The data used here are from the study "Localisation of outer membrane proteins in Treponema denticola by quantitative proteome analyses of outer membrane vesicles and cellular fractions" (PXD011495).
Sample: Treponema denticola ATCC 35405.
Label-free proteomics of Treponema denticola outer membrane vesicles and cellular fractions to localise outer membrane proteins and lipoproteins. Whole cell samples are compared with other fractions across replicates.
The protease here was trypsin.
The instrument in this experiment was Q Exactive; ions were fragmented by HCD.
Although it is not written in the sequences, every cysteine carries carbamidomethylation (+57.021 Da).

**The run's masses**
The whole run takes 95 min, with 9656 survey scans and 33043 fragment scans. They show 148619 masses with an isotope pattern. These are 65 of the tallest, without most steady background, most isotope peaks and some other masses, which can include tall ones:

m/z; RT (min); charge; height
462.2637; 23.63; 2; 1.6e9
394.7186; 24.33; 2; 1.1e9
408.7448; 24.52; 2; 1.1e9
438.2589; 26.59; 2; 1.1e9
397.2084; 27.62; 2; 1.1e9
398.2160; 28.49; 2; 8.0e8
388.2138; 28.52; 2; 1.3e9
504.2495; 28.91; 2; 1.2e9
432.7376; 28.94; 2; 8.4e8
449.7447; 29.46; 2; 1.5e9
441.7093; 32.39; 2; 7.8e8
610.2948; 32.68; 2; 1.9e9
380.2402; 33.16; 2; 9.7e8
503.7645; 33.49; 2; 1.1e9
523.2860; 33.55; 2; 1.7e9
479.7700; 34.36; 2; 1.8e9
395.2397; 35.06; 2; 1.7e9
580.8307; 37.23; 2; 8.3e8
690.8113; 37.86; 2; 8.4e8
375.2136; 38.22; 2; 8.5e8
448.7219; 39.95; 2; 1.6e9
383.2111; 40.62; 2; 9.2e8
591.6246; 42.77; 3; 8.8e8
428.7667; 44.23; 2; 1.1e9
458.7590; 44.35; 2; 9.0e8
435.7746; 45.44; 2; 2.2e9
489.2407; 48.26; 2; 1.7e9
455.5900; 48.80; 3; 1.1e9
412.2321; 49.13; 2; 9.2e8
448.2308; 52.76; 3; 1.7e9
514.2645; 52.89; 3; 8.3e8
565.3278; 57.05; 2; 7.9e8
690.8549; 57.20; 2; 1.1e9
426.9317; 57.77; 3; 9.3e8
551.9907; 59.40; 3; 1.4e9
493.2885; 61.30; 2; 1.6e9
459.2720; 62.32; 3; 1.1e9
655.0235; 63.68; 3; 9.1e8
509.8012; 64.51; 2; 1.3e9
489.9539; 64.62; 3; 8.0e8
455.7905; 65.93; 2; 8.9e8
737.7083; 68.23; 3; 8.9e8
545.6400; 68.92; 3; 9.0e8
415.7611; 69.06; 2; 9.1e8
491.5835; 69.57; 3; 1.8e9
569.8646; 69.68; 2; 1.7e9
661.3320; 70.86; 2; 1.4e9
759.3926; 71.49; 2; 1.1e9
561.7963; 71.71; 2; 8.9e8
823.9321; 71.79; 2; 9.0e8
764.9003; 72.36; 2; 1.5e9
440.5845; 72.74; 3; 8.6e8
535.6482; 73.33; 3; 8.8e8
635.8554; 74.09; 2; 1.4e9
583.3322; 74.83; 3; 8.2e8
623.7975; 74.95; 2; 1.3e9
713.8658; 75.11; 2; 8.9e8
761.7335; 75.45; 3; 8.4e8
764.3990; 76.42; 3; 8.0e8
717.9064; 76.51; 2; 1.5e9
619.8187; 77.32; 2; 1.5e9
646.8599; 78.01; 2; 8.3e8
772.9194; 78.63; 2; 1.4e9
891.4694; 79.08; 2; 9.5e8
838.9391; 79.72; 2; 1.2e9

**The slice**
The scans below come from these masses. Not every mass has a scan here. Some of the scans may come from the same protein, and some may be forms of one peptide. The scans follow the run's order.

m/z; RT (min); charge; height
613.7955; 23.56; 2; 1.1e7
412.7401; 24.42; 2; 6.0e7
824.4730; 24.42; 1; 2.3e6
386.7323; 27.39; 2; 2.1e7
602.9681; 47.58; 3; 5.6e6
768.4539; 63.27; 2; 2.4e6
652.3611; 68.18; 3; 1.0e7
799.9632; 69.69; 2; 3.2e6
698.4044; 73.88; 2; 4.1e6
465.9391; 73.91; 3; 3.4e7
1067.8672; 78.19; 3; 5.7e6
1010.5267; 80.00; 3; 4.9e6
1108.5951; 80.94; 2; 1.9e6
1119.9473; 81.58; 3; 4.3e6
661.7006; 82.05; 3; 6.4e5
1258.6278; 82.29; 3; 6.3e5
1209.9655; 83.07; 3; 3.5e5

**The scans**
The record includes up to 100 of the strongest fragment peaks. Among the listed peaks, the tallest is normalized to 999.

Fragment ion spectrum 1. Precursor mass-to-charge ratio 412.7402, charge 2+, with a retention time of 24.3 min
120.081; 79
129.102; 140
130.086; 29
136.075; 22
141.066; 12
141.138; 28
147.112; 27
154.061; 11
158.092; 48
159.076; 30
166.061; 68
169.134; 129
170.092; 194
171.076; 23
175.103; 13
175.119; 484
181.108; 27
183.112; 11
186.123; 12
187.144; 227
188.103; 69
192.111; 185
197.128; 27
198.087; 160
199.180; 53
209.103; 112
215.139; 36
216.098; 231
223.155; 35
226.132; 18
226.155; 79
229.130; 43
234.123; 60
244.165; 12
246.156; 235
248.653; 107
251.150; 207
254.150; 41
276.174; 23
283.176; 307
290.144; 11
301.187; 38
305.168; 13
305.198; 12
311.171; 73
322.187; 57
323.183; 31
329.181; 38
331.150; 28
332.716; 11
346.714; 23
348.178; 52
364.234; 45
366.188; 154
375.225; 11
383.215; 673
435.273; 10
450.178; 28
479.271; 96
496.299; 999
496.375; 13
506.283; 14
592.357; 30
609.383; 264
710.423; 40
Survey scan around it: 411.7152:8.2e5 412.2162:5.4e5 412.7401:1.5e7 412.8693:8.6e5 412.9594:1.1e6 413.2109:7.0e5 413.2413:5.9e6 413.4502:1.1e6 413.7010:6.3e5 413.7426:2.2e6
Candidates, best first:
* GGTIIHAR [99%]
Fragment assignments: 141.066: int(GT-H2O) | 158.092: y1-NH3 | 159.076: int(GT) | 175.119: y1 | 181.108: int(HA-CO) | 187.144: int(TI-CO) | 188.103: a3 | 197.128: int(TI-H2O) | 198.087: b3-H2O | 209.103: int(HA) | 215.139: int(TI) | 216.098: b3 | 223.155: int(IH-CO) | 229.130: y2-NH3 | 246.156: y2 | 248.653: y4^2 | 251.150: int(IH) | 301.187: a4 | 305.198: y5^2 | 311.171: b4-H2O | 322.187: int(IHA) | 329.181: b4 | 346.714: y6-H2O^2 | 364.234: int(IIH) | 366.188: y3-NH3 | 375.225: y7-H2O^2 | 383.215: y3 | 435.273: int(IIHA) | 479.271: y4-NH3 | 496.299: y4 | 592.357: y5-NH3 | 609.383: y5

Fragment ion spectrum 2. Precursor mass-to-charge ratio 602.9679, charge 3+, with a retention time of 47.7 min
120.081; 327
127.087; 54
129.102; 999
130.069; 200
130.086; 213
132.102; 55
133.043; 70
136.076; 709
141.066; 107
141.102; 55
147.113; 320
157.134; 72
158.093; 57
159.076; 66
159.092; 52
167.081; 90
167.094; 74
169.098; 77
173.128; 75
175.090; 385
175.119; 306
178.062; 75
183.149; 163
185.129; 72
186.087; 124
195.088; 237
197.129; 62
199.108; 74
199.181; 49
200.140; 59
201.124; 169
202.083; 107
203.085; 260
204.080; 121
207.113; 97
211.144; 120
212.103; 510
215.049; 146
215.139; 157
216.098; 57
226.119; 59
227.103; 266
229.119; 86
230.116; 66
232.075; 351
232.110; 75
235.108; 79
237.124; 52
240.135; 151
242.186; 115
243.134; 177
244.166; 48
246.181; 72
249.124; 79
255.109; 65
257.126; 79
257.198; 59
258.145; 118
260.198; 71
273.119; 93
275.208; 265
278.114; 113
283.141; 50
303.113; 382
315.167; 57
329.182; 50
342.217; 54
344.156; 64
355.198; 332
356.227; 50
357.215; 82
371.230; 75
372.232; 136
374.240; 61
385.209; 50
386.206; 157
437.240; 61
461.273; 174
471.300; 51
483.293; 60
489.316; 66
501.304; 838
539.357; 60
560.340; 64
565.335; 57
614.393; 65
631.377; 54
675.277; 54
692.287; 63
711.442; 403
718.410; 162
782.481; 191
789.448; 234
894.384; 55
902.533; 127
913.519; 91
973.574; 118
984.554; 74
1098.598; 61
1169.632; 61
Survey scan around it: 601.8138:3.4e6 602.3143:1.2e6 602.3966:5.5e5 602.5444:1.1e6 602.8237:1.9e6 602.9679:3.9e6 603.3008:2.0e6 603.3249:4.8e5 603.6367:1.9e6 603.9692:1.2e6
Candidates, best first:
* MAYNSAANAMAPLPEKK [99%]
Fragment assignments: 129.102: y1-H2O | 130.086: y1-NH3 | 136.076: Y immonium | 147.113: y1 | 175.090: a2 | 203.085: b2 | 212.103: int(SAA-H2O) | 230.116: int(SAA) | 255.109: int(NSA-H2O) | 257.126: int(AAN) | 257.198: y2-H2O | 273.119: int(NSA) | 275.208: y2 | 344.156: int(NSAA) | 355.198: int(PEK) | 356.227: y6^2 | 437.240: int(PLPE) | 483.293: y4-H2O | 501.304: y4 | 565.335: int(PLPEK) | 614.393: y5 | 711.442: y6 | 782.481: y7 | 894.384: b9 | 913.519: y8 | 984.554: y9 | 1098.598: y10 | 1169.632: y11

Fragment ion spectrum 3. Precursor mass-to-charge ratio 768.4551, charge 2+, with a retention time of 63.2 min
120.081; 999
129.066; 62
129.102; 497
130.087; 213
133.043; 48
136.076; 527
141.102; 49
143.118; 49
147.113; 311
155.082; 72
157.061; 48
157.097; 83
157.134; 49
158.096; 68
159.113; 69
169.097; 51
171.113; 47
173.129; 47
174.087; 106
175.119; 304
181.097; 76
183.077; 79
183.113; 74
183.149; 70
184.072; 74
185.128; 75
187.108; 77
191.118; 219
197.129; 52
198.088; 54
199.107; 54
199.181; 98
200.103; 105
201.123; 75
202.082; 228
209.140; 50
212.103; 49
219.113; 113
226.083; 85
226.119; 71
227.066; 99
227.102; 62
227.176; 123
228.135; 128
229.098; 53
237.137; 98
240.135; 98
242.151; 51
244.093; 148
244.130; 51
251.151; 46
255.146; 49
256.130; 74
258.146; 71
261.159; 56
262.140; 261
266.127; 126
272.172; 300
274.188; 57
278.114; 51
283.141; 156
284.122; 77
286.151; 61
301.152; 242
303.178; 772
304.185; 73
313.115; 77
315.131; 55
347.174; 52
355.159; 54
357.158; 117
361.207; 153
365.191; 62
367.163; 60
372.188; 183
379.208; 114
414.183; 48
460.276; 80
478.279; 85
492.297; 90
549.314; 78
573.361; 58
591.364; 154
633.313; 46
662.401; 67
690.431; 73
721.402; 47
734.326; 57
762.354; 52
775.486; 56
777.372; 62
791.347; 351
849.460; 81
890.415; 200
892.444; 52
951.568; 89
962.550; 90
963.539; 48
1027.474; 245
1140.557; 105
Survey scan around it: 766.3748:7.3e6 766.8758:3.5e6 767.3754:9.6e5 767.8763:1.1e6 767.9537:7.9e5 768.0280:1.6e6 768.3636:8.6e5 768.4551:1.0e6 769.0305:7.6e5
Candidates, best first:
* NSVALVHQIIVVDK selected as M+1 [99%]
Fragment assignments: 129.102: y1-H2O | 130.087: y1-NH3 | 147.113: y1 | 174.087: a2 | 184.072: b2-H2O | 202.082: b2 | 240.135: int(SVA-H2O) | 244.130: y2-H2O | 258.146: int(SVA) | 262.140: y2 | 283.141: b3-H2O | 284.122: b3-NH3 | 301.152: b3 | 355.159: b4-NH3 | 361.207: y3 | 365.191: int(VHQ) | 372.188: b4 | 379.208: int(HQI) | 460.276: y4 | 478.279: int(LVHQ) | 492.297: int(HQII) | 573.361: y5 | 721.402: b7 | 849.460: b8 | 951.568: y8 | 962.550: b9

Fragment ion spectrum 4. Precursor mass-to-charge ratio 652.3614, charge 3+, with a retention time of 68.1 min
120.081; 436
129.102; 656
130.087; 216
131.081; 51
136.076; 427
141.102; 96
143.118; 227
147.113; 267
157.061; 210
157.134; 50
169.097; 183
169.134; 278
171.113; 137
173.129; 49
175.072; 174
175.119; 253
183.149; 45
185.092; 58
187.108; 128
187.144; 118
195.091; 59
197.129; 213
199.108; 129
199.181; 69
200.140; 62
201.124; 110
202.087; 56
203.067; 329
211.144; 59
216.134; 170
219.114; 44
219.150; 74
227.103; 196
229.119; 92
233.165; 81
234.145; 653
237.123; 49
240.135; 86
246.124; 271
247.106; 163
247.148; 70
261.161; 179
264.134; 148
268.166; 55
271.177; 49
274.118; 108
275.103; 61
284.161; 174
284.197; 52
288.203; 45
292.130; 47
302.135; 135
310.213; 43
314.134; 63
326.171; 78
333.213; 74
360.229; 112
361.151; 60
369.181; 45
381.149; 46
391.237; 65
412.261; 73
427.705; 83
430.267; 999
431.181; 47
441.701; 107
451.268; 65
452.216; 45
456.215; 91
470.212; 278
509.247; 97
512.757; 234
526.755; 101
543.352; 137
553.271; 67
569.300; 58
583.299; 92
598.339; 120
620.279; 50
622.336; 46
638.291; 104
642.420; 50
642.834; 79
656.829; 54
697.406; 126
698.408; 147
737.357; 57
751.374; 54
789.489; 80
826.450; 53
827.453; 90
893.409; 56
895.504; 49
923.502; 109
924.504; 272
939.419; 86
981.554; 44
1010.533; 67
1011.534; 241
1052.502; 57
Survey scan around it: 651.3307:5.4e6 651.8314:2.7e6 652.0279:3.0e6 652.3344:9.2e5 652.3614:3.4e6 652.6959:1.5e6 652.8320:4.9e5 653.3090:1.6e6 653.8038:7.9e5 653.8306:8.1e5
Candidates, best first:
* SDVEKEGHGILFVIPVSK selected as M+1 [99%]
Fragment assignments: 120.081: F immonium | 129.102: y1-H2O | 130.087: y1-NH3 | 147.113: y1 | 175.072: a2 | 203.067: b2 | 216.134: y2-H2O | 234.145: y2 | 284.161: int(PVS) | 284.197: int(GIL) | 302.135: b3 | 310.213: int(VIP) | 333.213: y3 | 360.229: int(LFV) | 381.149: int(EGHG) | 412.261: y4-H2O | 430.267: y4 | 431.181: b4 | 441.701: b8^2 | 470.212: b9^2 | 526.755: b10^2 | 543.352: y5 | 583.299: b11^2 | 642.420: y6 | 656.829: b12^2 | 698.408: y13^2 | 789.489: y7 | 939.419: b9 | 1052.502: b10

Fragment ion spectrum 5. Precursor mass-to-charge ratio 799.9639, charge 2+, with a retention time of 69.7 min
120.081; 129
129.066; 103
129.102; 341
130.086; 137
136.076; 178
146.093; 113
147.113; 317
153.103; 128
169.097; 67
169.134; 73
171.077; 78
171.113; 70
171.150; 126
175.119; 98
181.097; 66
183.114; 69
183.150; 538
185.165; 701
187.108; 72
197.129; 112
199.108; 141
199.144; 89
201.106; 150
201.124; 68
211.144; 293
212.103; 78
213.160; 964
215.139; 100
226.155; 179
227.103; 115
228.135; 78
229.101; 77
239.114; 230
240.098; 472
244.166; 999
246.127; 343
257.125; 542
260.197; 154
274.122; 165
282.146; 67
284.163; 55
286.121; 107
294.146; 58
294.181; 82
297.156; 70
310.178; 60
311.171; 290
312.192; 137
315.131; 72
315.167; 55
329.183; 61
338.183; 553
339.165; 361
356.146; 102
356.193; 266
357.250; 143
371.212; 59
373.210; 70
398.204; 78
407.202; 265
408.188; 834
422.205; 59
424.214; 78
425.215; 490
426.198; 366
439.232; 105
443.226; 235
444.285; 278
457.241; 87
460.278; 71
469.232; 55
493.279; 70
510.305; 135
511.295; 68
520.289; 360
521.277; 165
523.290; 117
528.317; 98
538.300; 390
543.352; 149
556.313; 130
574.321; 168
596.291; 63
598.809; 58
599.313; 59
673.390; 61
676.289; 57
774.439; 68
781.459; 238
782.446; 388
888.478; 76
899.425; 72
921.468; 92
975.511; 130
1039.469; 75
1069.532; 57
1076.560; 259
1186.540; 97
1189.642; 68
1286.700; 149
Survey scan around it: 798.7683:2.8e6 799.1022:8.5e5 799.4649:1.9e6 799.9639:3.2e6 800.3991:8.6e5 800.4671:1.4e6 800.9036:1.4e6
Candidates, best first:
* IVVPLTSNTVNAELK selected as M+1 [99%]
Fragment assignments: 129.102: y1-H2O | 130.086: y1-NH3 | 147.113: y1 | 185.165: a2 | 213.160: b2 | 260.197: y2 | 460.278: y4 | 556.313: y5-H2O | 574.321: y5 | 673.390: y6 | 774.439: y7 | 888.478: y8 | 975.511: y9 | 1076.560: y10 | 1189.642: y11 | 1286.700: y12

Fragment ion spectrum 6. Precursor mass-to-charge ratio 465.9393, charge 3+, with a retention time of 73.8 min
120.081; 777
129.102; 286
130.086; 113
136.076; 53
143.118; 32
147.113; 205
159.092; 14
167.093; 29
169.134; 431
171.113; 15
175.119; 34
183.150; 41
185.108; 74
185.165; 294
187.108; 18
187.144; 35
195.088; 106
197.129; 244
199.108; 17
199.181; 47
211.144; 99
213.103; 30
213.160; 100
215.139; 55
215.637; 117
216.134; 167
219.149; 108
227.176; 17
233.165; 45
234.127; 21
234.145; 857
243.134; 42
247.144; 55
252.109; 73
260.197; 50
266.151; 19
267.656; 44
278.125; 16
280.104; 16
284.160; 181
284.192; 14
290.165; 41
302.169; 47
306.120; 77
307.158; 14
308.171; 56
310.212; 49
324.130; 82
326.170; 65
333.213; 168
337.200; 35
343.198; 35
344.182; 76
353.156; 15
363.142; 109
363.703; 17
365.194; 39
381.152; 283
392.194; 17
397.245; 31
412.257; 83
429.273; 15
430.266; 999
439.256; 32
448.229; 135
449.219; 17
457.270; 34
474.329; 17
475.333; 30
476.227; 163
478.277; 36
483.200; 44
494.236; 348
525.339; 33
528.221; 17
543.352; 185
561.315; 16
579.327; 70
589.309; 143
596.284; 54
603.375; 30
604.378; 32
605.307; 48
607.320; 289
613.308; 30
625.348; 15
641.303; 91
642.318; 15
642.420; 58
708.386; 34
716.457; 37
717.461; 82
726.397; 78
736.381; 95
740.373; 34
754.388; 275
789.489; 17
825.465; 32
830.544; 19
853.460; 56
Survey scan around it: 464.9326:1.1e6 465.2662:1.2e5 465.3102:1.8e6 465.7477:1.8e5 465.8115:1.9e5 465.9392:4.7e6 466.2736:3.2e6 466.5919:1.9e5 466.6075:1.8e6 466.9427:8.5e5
Candidates, best first:
* EGHGILFVIPVSK [99%]
Fragment assignments: 120.081: F immonium | 129.102: y1-H2O | 130.086: y1-NH3 | 143.118: int(GI-CO) | 147.113: y1 | 167.093: int(GH-CO) | 169.134: int(PV-CO) | 171.113: int(GI) | 183.150: int(IP-CO) | 185.165: int(VI-CO) | 187.108: int(VS) | 195.088: int(GH) | 197.129: int(PV) | 199.181: int(IL-CO) | 211.144: int(IP) | 213.160: int(VI) | 215.637: y4^2 | 216.134: y2-H2O | 219.149: int(FV-CO) | 227.176: int(IL) | 234.145: y2 | 247.144: int(FV) | 252.109: int(GHG) | 266.151: int(PVS-H2O) | 284.160: int(PVS) | 306.120: b3-H2O | 308.171: int(HGI) | 310.212: int(VIP) | 324.130: b3 | 333.213: y3 | 353.156: a4 | 363.142: b4-H2O | 365.194: int(GHGI) | 381.152: b4 | 397.245: int(IPVS) | 412.257: y4-H2O | 430.266: y4 | 476.227: b5-H2O | 494.236: b5 | 525.339: y5-H2O | 543.352: y5 | 579.327: a6 | 589.309: b6-H2O | 607.320: b6 | 625.348: b12^2 | 642.420: y6 | 726.397: a7 | 736.381: b7-H2O | 754.388: b7 | 789.489: y7 | 825.465: a8 | 853.460: b8

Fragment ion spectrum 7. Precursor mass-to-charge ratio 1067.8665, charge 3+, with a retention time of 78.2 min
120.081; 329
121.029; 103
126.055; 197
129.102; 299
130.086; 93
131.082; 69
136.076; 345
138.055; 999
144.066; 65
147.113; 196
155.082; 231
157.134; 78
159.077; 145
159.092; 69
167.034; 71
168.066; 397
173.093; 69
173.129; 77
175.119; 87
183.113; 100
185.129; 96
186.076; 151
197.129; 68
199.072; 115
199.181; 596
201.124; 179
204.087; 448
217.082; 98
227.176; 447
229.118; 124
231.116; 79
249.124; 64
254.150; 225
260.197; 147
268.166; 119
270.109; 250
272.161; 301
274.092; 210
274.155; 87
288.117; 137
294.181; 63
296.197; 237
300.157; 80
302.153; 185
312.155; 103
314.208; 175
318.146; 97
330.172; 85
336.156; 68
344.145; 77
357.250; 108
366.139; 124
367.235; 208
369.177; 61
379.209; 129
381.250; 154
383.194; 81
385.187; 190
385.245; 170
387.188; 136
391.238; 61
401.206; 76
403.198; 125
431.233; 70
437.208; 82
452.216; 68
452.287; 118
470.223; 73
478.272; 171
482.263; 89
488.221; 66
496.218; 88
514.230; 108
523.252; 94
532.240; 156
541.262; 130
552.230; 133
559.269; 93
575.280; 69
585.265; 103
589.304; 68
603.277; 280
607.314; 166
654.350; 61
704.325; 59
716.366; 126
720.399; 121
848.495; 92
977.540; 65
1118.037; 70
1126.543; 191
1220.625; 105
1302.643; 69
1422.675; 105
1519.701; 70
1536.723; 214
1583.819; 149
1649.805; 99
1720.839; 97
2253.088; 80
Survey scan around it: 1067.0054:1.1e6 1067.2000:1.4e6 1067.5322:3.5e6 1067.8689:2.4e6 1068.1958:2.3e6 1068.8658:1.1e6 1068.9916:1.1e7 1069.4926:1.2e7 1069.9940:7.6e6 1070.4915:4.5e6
Candidates, best first:
* ILSALDTAYPGFTEAINSDNEEKIESMLK selected as M+2 [99%]
Fragment assignments: 120.081: F immonium | 129.102: y1-H2O | 130.086: y1-NH3 | 136.076: Y immonium | 147.113: y1 | 199.181: a2 | 227.176: b2 | 254.150: int(LSA-H2O) | 260.197: y2 | 270.109: int(DTA-H2O) | 272.161: int(LSA) | 288.117: int(DTA) | 296.197: b3-H2O | 300.157: int(ALD) | 302.153: int(PGF) | 314.208: b3 | 318.146: int(YPG) | 336.156: int(TAY) | 357.250: a4 | 367.235: b4-H2O | 369.177: int(EEK-H2O) | 385.245: b4 | 387.188: int(EEK) | 391.238: y3 | 401.206: int(ALDT) | 403.198: int(PGFT) | 478.272: y4 | 532.240: int(PGFTE) | 589.304: y5-H2O | 603.277: int(PGFTEA) | 607.314: y5 | 720.399: y6 | 848.495: y7 | 977.540: y8 | 1118.037: y20-NH3^2 | 1126.543: y20^2 | 1220.625: y10 | 1422.675: y12 | 1519.701: y13-NH3 | 1536.723: y13 | 1649.805: y14 | 1720.839: y15

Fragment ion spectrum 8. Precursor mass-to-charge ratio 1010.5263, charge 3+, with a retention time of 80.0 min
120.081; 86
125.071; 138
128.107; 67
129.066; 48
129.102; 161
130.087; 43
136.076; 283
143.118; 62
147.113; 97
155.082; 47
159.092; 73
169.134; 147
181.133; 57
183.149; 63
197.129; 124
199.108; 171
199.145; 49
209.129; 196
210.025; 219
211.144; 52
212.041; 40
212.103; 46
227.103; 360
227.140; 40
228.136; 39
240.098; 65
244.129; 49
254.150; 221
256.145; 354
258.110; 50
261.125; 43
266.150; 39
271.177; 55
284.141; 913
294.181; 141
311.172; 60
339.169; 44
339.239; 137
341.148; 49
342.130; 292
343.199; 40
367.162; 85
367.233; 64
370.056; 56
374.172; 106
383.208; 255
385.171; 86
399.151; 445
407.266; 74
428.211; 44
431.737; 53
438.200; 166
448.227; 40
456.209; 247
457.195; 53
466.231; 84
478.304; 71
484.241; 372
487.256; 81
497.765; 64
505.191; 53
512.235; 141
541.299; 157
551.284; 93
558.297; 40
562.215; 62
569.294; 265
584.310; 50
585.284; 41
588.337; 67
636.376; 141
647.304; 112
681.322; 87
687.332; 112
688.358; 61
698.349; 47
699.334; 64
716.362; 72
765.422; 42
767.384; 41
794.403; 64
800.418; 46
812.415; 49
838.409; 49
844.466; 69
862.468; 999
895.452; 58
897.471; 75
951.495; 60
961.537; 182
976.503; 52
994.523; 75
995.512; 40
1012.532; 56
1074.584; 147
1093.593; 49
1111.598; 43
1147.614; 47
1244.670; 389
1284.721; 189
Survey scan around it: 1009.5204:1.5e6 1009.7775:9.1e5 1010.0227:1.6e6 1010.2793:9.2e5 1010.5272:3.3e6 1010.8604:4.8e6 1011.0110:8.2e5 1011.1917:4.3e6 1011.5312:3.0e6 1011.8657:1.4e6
Candidates, best first: not identified

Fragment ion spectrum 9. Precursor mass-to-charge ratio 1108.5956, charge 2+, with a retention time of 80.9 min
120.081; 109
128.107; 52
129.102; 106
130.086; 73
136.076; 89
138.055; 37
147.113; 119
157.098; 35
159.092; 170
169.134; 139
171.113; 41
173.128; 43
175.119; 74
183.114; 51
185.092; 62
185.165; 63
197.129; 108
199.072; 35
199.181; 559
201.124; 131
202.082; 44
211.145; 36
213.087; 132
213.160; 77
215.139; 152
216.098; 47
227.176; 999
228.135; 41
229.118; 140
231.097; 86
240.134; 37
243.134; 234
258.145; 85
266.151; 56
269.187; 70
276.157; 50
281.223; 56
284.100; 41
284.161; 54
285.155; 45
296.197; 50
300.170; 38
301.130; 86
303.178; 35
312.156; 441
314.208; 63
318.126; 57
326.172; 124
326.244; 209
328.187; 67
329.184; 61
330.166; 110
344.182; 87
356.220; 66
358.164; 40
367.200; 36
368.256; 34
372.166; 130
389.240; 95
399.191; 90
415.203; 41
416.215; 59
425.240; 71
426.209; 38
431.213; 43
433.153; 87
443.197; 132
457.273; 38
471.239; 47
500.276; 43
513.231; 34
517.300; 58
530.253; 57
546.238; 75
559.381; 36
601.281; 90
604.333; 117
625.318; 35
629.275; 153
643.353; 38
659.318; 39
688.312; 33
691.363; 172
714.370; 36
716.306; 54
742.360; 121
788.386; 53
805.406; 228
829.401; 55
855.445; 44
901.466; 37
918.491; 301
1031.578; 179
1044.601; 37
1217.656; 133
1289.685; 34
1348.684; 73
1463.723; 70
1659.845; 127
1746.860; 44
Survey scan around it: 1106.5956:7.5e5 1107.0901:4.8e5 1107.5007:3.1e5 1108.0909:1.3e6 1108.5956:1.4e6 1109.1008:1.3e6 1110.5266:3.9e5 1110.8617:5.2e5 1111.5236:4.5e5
Candidates, best first: no reliable match

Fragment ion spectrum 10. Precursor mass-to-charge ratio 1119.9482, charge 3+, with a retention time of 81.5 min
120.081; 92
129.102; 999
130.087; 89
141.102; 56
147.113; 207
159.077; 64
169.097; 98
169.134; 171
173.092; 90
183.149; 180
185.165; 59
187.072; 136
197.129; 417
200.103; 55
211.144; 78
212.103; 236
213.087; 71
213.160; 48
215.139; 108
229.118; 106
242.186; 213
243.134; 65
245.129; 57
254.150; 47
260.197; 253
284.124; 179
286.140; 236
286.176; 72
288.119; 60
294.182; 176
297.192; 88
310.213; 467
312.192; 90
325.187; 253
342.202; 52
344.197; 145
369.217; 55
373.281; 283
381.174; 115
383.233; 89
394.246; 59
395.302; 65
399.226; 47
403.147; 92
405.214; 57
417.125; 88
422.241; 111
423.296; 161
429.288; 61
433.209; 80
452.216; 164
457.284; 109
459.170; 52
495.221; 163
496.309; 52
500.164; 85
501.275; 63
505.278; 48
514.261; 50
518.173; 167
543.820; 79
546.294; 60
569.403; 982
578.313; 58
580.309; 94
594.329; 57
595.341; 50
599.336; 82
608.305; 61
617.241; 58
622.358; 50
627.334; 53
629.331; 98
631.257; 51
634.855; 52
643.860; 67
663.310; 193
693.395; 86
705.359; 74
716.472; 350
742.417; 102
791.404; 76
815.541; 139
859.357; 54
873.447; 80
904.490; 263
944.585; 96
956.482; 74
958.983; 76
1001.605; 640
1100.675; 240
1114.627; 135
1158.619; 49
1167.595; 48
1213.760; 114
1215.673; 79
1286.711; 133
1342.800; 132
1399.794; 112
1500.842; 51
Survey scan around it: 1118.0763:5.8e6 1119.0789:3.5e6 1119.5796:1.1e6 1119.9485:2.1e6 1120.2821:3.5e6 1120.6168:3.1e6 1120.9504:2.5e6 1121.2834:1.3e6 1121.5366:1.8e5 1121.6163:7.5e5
Candidates, best first:
* IKPAPDAPNPITALTGEDDVELVGEVFPVILK [99%]
Fragment assignments: 120.081: F immonium | 129.102: y1-H2O | 130.087: y1-NH3 | 141.102: int(PA-CO) | 147.113: y1 | 159.077: int(TG) | 169.097: int(PA) | 173.092: int(TA) | 183.149: int(PI-CO) | 185.165: int(LV-CO) | 187.072: int(DA) | 197.129: b4-NH3^2 | 211.144: int(PI) | 212.103: int(PN) | 213.087: int(PD) | 213.160: int(LV) | 215.139: int(IT) | 229.118: int(VE) | 242.186: b2 | 243.134: int(EL) | 245.129: int(FP) | 260.197: y2 | 284.124: int(APD) | 286.140: int(VGE) | 286.176: int(ITA) | 288.119: int(TGE) | 294.182: int(PIT-H2O) | 297.192: int(KPA) | 310.213: int(PVI) | 312.192: int(PIT) | 325.187: int(NPI) | 342.202: int(VEL) | 344.197: int(VFP) | 373.281: y3 | 381.174: int(PAPD) | 394.246: int(KPAP) | 399.226: int(ELVG) | 403.147: int(TGED) | 417.125: int(GEDD) | 422.241: int(PNPI) | 423.296: int(PVIL) | 433.209: int(GEVF) | 452.216: int(PAPDA) | 457.284: int(FPVI) | 459.170: int(EDDV) | 495.221: int(PDAPN) | 501.275: b10^2 | 569.403: y5 | 594.329: int(PNPITA) | 599.336: b12-H2O^2 | 622.358: b6 | 634.855: b13-H2O^2 | 643.860: b13^2 | 693.395: b7 | 716.472: y6 | 742.417: b15-NH3^2 | 815.541: y7 | 904.490: b9 | 944.585: y8 | 958.983: b19^2 | 1001.605: y9 | 1100.675: y10 | 1114.627: b11 | 1213.760: y11 | 1215.673: b12 | 1286.711: b13 | 1342.800: y12 | 1399.794: b14 | 1500.842: b15

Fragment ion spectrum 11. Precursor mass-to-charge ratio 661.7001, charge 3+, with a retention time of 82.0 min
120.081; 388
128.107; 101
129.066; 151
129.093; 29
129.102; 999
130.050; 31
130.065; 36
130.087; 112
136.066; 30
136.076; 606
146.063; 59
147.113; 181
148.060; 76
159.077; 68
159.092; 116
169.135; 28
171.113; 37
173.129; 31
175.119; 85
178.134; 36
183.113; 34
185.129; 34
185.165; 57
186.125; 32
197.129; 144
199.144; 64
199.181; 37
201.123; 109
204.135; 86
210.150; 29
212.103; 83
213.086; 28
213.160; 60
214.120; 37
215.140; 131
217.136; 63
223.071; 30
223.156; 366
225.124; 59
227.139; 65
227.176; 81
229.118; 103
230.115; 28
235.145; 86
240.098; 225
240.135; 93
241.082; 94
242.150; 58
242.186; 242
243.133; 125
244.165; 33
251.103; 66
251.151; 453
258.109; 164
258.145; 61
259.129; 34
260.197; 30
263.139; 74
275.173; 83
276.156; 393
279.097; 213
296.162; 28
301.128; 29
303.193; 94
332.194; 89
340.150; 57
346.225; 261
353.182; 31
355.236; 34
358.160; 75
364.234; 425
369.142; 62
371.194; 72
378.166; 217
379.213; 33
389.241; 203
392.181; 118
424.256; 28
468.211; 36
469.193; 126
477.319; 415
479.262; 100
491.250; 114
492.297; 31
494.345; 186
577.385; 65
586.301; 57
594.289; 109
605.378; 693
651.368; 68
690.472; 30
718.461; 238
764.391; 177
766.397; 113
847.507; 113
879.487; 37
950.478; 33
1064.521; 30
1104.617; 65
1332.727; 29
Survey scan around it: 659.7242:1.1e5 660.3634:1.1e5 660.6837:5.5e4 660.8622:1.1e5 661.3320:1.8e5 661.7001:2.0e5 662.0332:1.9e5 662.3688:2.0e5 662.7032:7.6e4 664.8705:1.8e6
Candidates, best first:
* HILLQIEQEIDYVLKE [99%]
Fragment assignments: 130.050: y1-H2O | 136.076: Y immonium | 148.060: y1 | 223.156: a2 | 251.151: b2 | 258.145: y2-H2O | 259.129: y2-NH3 | 276.156: y2 | 303.193: b5^2 | 340.150: int(EID-H2O) | 346.225: b3-H2O | 353.182: int(QIE-H2O) | 355.236: int(LLQ) | 358.160: int(EID) | 364.234: b3 | 371.194: int(QIE) | 378.166: int(DYV) | 389.241: y3 | 392.181: int(IDY) | 424.256: b7^2 | 477.319: b4 | 491.250: int(IDYV) | 577.385: a5 | 605.378: b5 | 651.368: y5 | 718.461: b6 | 766.397: y6 | 847.507: b7 | 879.487: y7 | 1104.617: b9 | 1332.727: b11

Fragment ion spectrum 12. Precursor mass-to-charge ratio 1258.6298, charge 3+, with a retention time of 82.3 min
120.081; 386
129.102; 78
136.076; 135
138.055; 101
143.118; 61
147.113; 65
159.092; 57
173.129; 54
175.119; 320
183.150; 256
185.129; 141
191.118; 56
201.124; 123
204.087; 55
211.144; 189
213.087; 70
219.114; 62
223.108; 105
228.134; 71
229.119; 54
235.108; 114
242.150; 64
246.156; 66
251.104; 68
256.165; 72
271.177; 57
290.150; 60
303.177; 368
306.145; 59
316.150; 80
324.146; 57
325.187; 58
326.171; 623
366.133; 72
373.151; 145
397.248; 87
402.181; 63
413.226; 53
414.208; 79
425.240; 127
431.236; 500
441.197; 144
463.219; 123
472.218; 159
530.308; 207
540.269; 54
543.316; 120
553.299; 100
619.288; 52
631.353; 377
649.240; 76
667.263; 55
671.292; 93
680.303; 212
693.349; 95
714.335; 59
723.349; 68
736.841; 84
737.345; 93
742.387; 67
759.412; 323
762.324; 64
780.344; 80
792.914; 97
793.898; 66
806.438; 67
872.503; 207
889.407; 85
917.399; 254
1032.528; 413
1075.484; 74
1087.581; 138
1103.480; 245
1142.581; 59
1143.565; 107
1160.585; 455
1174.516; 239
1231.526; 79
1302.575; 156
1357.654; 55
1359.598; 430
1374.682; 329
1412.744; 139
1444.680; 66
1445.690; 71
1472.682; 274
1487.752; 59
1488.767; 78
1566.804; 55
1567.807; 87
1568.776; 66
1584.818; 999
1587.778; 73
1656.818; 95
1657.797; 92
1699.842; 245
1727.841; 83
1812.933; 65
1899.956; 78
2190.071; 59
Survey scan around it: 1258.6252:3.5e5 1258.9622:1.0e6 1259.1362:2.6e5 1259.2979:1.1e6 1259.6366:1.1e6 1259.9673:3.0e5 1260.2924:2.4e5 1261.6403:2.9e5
Candidates, best first:
* SYDTEALHWAGAGILAAFSLDPLDVQCLQTVQGAR [99%]
Fragment assignments: 120.081: F immonium | 136.076: Y immonium | 159.092: W immonium | 173.129: int(SL-CO) | 175.119: y1 | 183.150: int(PL-CO) | 185.129: int(AL) | 191.118: int(AF-CO) | 201.124: int(SL) | 211.144: int(PL) | 213.087: int(DP) | 219.114: int(AF) | 223.108: a2 | 228.134: int(VQ) | 229.119: int(LD) | 235.108: int(FS) | 242.150: int(LQ) | 246.156: y2 | 251.104: b2 | 256.165: int(LAA) | 290.150: int(AAF) | 303.177: y3 | 306.145: int(AFS) | 316.150: int(SLD) | 324.146: int(HW) | 326.171: int(LDP) | 366.133: b3 | 402.181: int(QCL) | 413.226: y4-H2O | 414.208: y4-NH3 | 425.240: int(PLDV) | 431.236: y4 | 441.197: int(DPLD) | 463.219: int(FSLD) | 530.308: y5 | 553.299: int(PLDVQ) | 631.353: y6 | 667.263: b6 | 671.292: b13-H2O^2 | 680.303: b13^2 | 736.841: b14^2 | 737.345: b14^2 iso1 | 742.387: y7-NH3 | 759.412: y7 | 780.344: b7 | 792.914: y14^2 | 872.503: y8 | 889.407: a8 | 917.399: b8 | 1032.528: y9 | 1075.484: a9 | 1103.480: b9 | 1142.581: y10-H2O | 1143.565: y10-NH3 | 1160.585: y10 | 1174.516: b10 | 1302.575: b12 | 1357.654: y12-NH3 | 1359.598: b13 | 1374.682: y12 | 1444.680: a14 | 1445.690: a14 iso1 | 1472.682: b14 | 1487.752: y13 | 1488.767: y28-H2O^2 | 1566.804: y14-H2O | 1567.807: y14-H2O iso1 | 1584.818: y14 | 1656.818: b16 | 1699.842: y15 | 1727.841: b17 | 1812.933: y16 | 1899.956: y17 | 2190.071: b21

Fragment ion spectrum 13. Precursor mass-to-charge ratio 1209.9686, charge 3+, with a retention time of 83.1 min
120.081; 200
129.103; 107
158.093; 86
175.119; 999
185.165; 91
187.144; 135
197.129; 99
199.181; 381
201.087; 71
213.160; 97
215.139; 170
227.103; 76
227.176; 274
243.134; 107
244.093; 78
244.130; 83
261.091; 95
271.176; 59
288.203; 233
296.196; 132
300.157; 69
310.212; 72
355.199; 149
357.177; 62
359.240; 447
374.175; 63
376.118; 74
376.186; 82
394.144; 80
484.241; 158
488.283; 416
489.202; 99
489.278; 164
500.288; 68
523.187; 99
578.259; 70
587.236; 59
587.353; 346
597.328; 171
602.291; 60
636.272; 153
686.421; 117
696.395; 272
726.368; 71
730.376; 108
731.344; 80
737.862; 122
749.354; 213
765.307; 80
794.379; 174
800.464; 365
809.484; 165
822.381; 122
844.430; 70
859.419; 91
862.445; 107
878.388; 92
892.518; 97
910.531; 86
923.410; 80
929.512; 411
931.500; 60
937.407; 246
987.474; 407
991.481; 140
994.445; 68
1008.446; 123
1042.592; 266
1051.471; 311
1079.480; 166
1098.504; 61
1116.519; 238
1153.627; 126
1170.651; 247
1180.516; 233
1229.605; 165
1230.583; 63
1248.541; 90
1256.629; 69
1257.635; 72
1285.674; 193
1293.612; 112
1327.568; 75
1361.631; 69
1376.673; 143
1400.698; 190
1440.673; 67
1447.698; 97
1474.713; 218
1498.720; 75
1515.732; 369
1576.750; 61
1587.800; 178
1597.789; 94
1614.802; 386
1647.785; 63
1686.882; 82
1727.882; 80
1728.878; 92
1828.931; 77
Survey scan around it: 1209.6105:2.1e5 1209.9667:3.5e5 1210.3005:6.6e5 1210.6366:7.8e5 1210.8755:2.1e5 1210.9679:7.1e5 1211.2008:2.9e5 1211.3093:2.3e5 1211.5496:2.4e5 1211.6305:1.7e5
Candidates, best first:
* LIFDMEIEPEKEIVLTIVDDDQLENVVEAIR [99%]
Fragment assignments: 120.081: F immonium | 158.093: y1-NH3 | 175.119: y1 | 185.165: int(IV-CO) | 187.144: int(LT-CO) | 197.129: int(LT-H2O) | 199.181: a2 | 201.087: int(EA) | 213.160: int(IV) | 215.139: int(LT) | 227.103: int(EP) | 227.176: b2 | 243.134: int(EI) | 244.093: int(DQ) | 261.091: int(ME) | 271.176: y2-NH3 | 288.203: y2 | 300.157: int(VEA) | 355.199: int(PEK) | 357.177: int(DQL) | 359.240: y3 | 374.175: int(MEI) | 376.118: int(DME) | 376.186: int(IFD) | 394.144: int(FDM) | 484.241: int(EPEK) | 488.283: y4 | 489.202: int(DMEI) | 523.187: int(FDME) | 587.353: y5 | 597.328: int(PEKEI) | 686.421: y6 | 696.395: int(PEKEIV) | 731.344: b6-H2O | 737.862: b12^2 | 749.354: b6 | 800.464: y7 | 844.430: b7-H2O | 862.445: b7 | 929.512: y8 | 991.481: b8 | 1042.592: y9 | 1153.627: y10-NH3 | 1170.651: y10 | 1285.674: y11 | 1400.698: y12 | 1474.713: b12 | 1515.732: y13 | 1587.800: b13 | 1614.802: y14 | 1686.882: b14 | 1727.882: y15 | 1728.878: y15 iso1 | 1828.931: y16

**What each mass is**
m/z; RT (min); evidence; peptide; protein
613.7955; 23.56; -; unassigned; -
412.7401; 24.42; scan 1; GGTIIHAR; Regulatory protein, P-II family (Q73QX1)
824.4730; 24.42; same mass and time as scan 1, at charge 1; GGTIIHAR; Regulatory protein, P-II family (Q73QX1)
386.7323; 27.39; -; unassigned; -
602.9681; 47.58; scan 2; MAYNSAANAMAPLPEKK; Lipoprotein, putative (Q73NY0)
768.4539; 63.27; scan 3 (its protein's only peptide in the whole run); NSVALVHQIIVVDK selected as M+1; mRNA interferase (Q73K01) (rests on one peptide)
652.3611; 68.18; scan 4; SDVEKEGHGILFVIPVSK selected as M+1; Regulatory protein, P-II family (Q73QX1)
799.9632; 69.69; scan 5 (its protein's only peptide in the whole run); IVVPLTSNTVNAELK selected as M+1; mRNA interferase (Q73K01) (rests on one peptide)
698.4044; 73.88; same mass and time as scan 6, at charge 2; EGHGILFVIPVSK; Regulatory protein, P-II family (Q73QX1)
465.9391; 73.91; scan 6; EGHGILFVIPVSK; Regulatory protein, P-II family (Q73QX1)
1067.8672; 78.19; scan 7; ILSALDTAYPGFTEAINSDNEEKIESMLK selected as M+2; Lipoprotein, putative (Q73NY0)
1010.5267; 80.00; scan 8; unassigned; -
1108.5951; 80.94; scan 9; unassigned; -
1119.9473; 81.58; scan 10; IKPAPDAPNPITALTGEDDVELVGEVFPVILK; Lipoprotein, putative (Q73NY0)
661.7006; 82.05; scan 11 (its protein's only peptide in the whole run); HILLQIEQEIDYVLKE; mRNA interferase (Q73K01) (rests on one peptide)
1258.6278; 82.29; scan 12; SYDTEALHWAGAGILAAFSLDPLDVQCLQTVQGAR; Lipoprotein, putative (Q73NY0)
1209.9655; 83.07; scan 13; LIFDMEIEPEKEIVLTIVDDDQLENVVEAIR; Regulatory protein, P-II family (Q73QX1)

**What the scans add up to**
- Scans 1, 4, 6 and 13: 4 peptides of Regulatory protein, P-II family (TDE_0322, Q73QX1). These scans cover residues 28-35, 44-74 and 77-94 of its 99 residues.
- Scans 2, 7, 10 and 12: 4 peptides of Lipoprotein, putative (TDE_1021, Q73NY0). These scans cover residues 25-73, 137-165 and 169-203 of its 324 residues.
- Scans 3, 5 and 11: 3 peptides of mRNA interferase (TDE_2564, Q73K01). These scans cover residues 42-56, 71-84 and 97-112 of its 112 residues.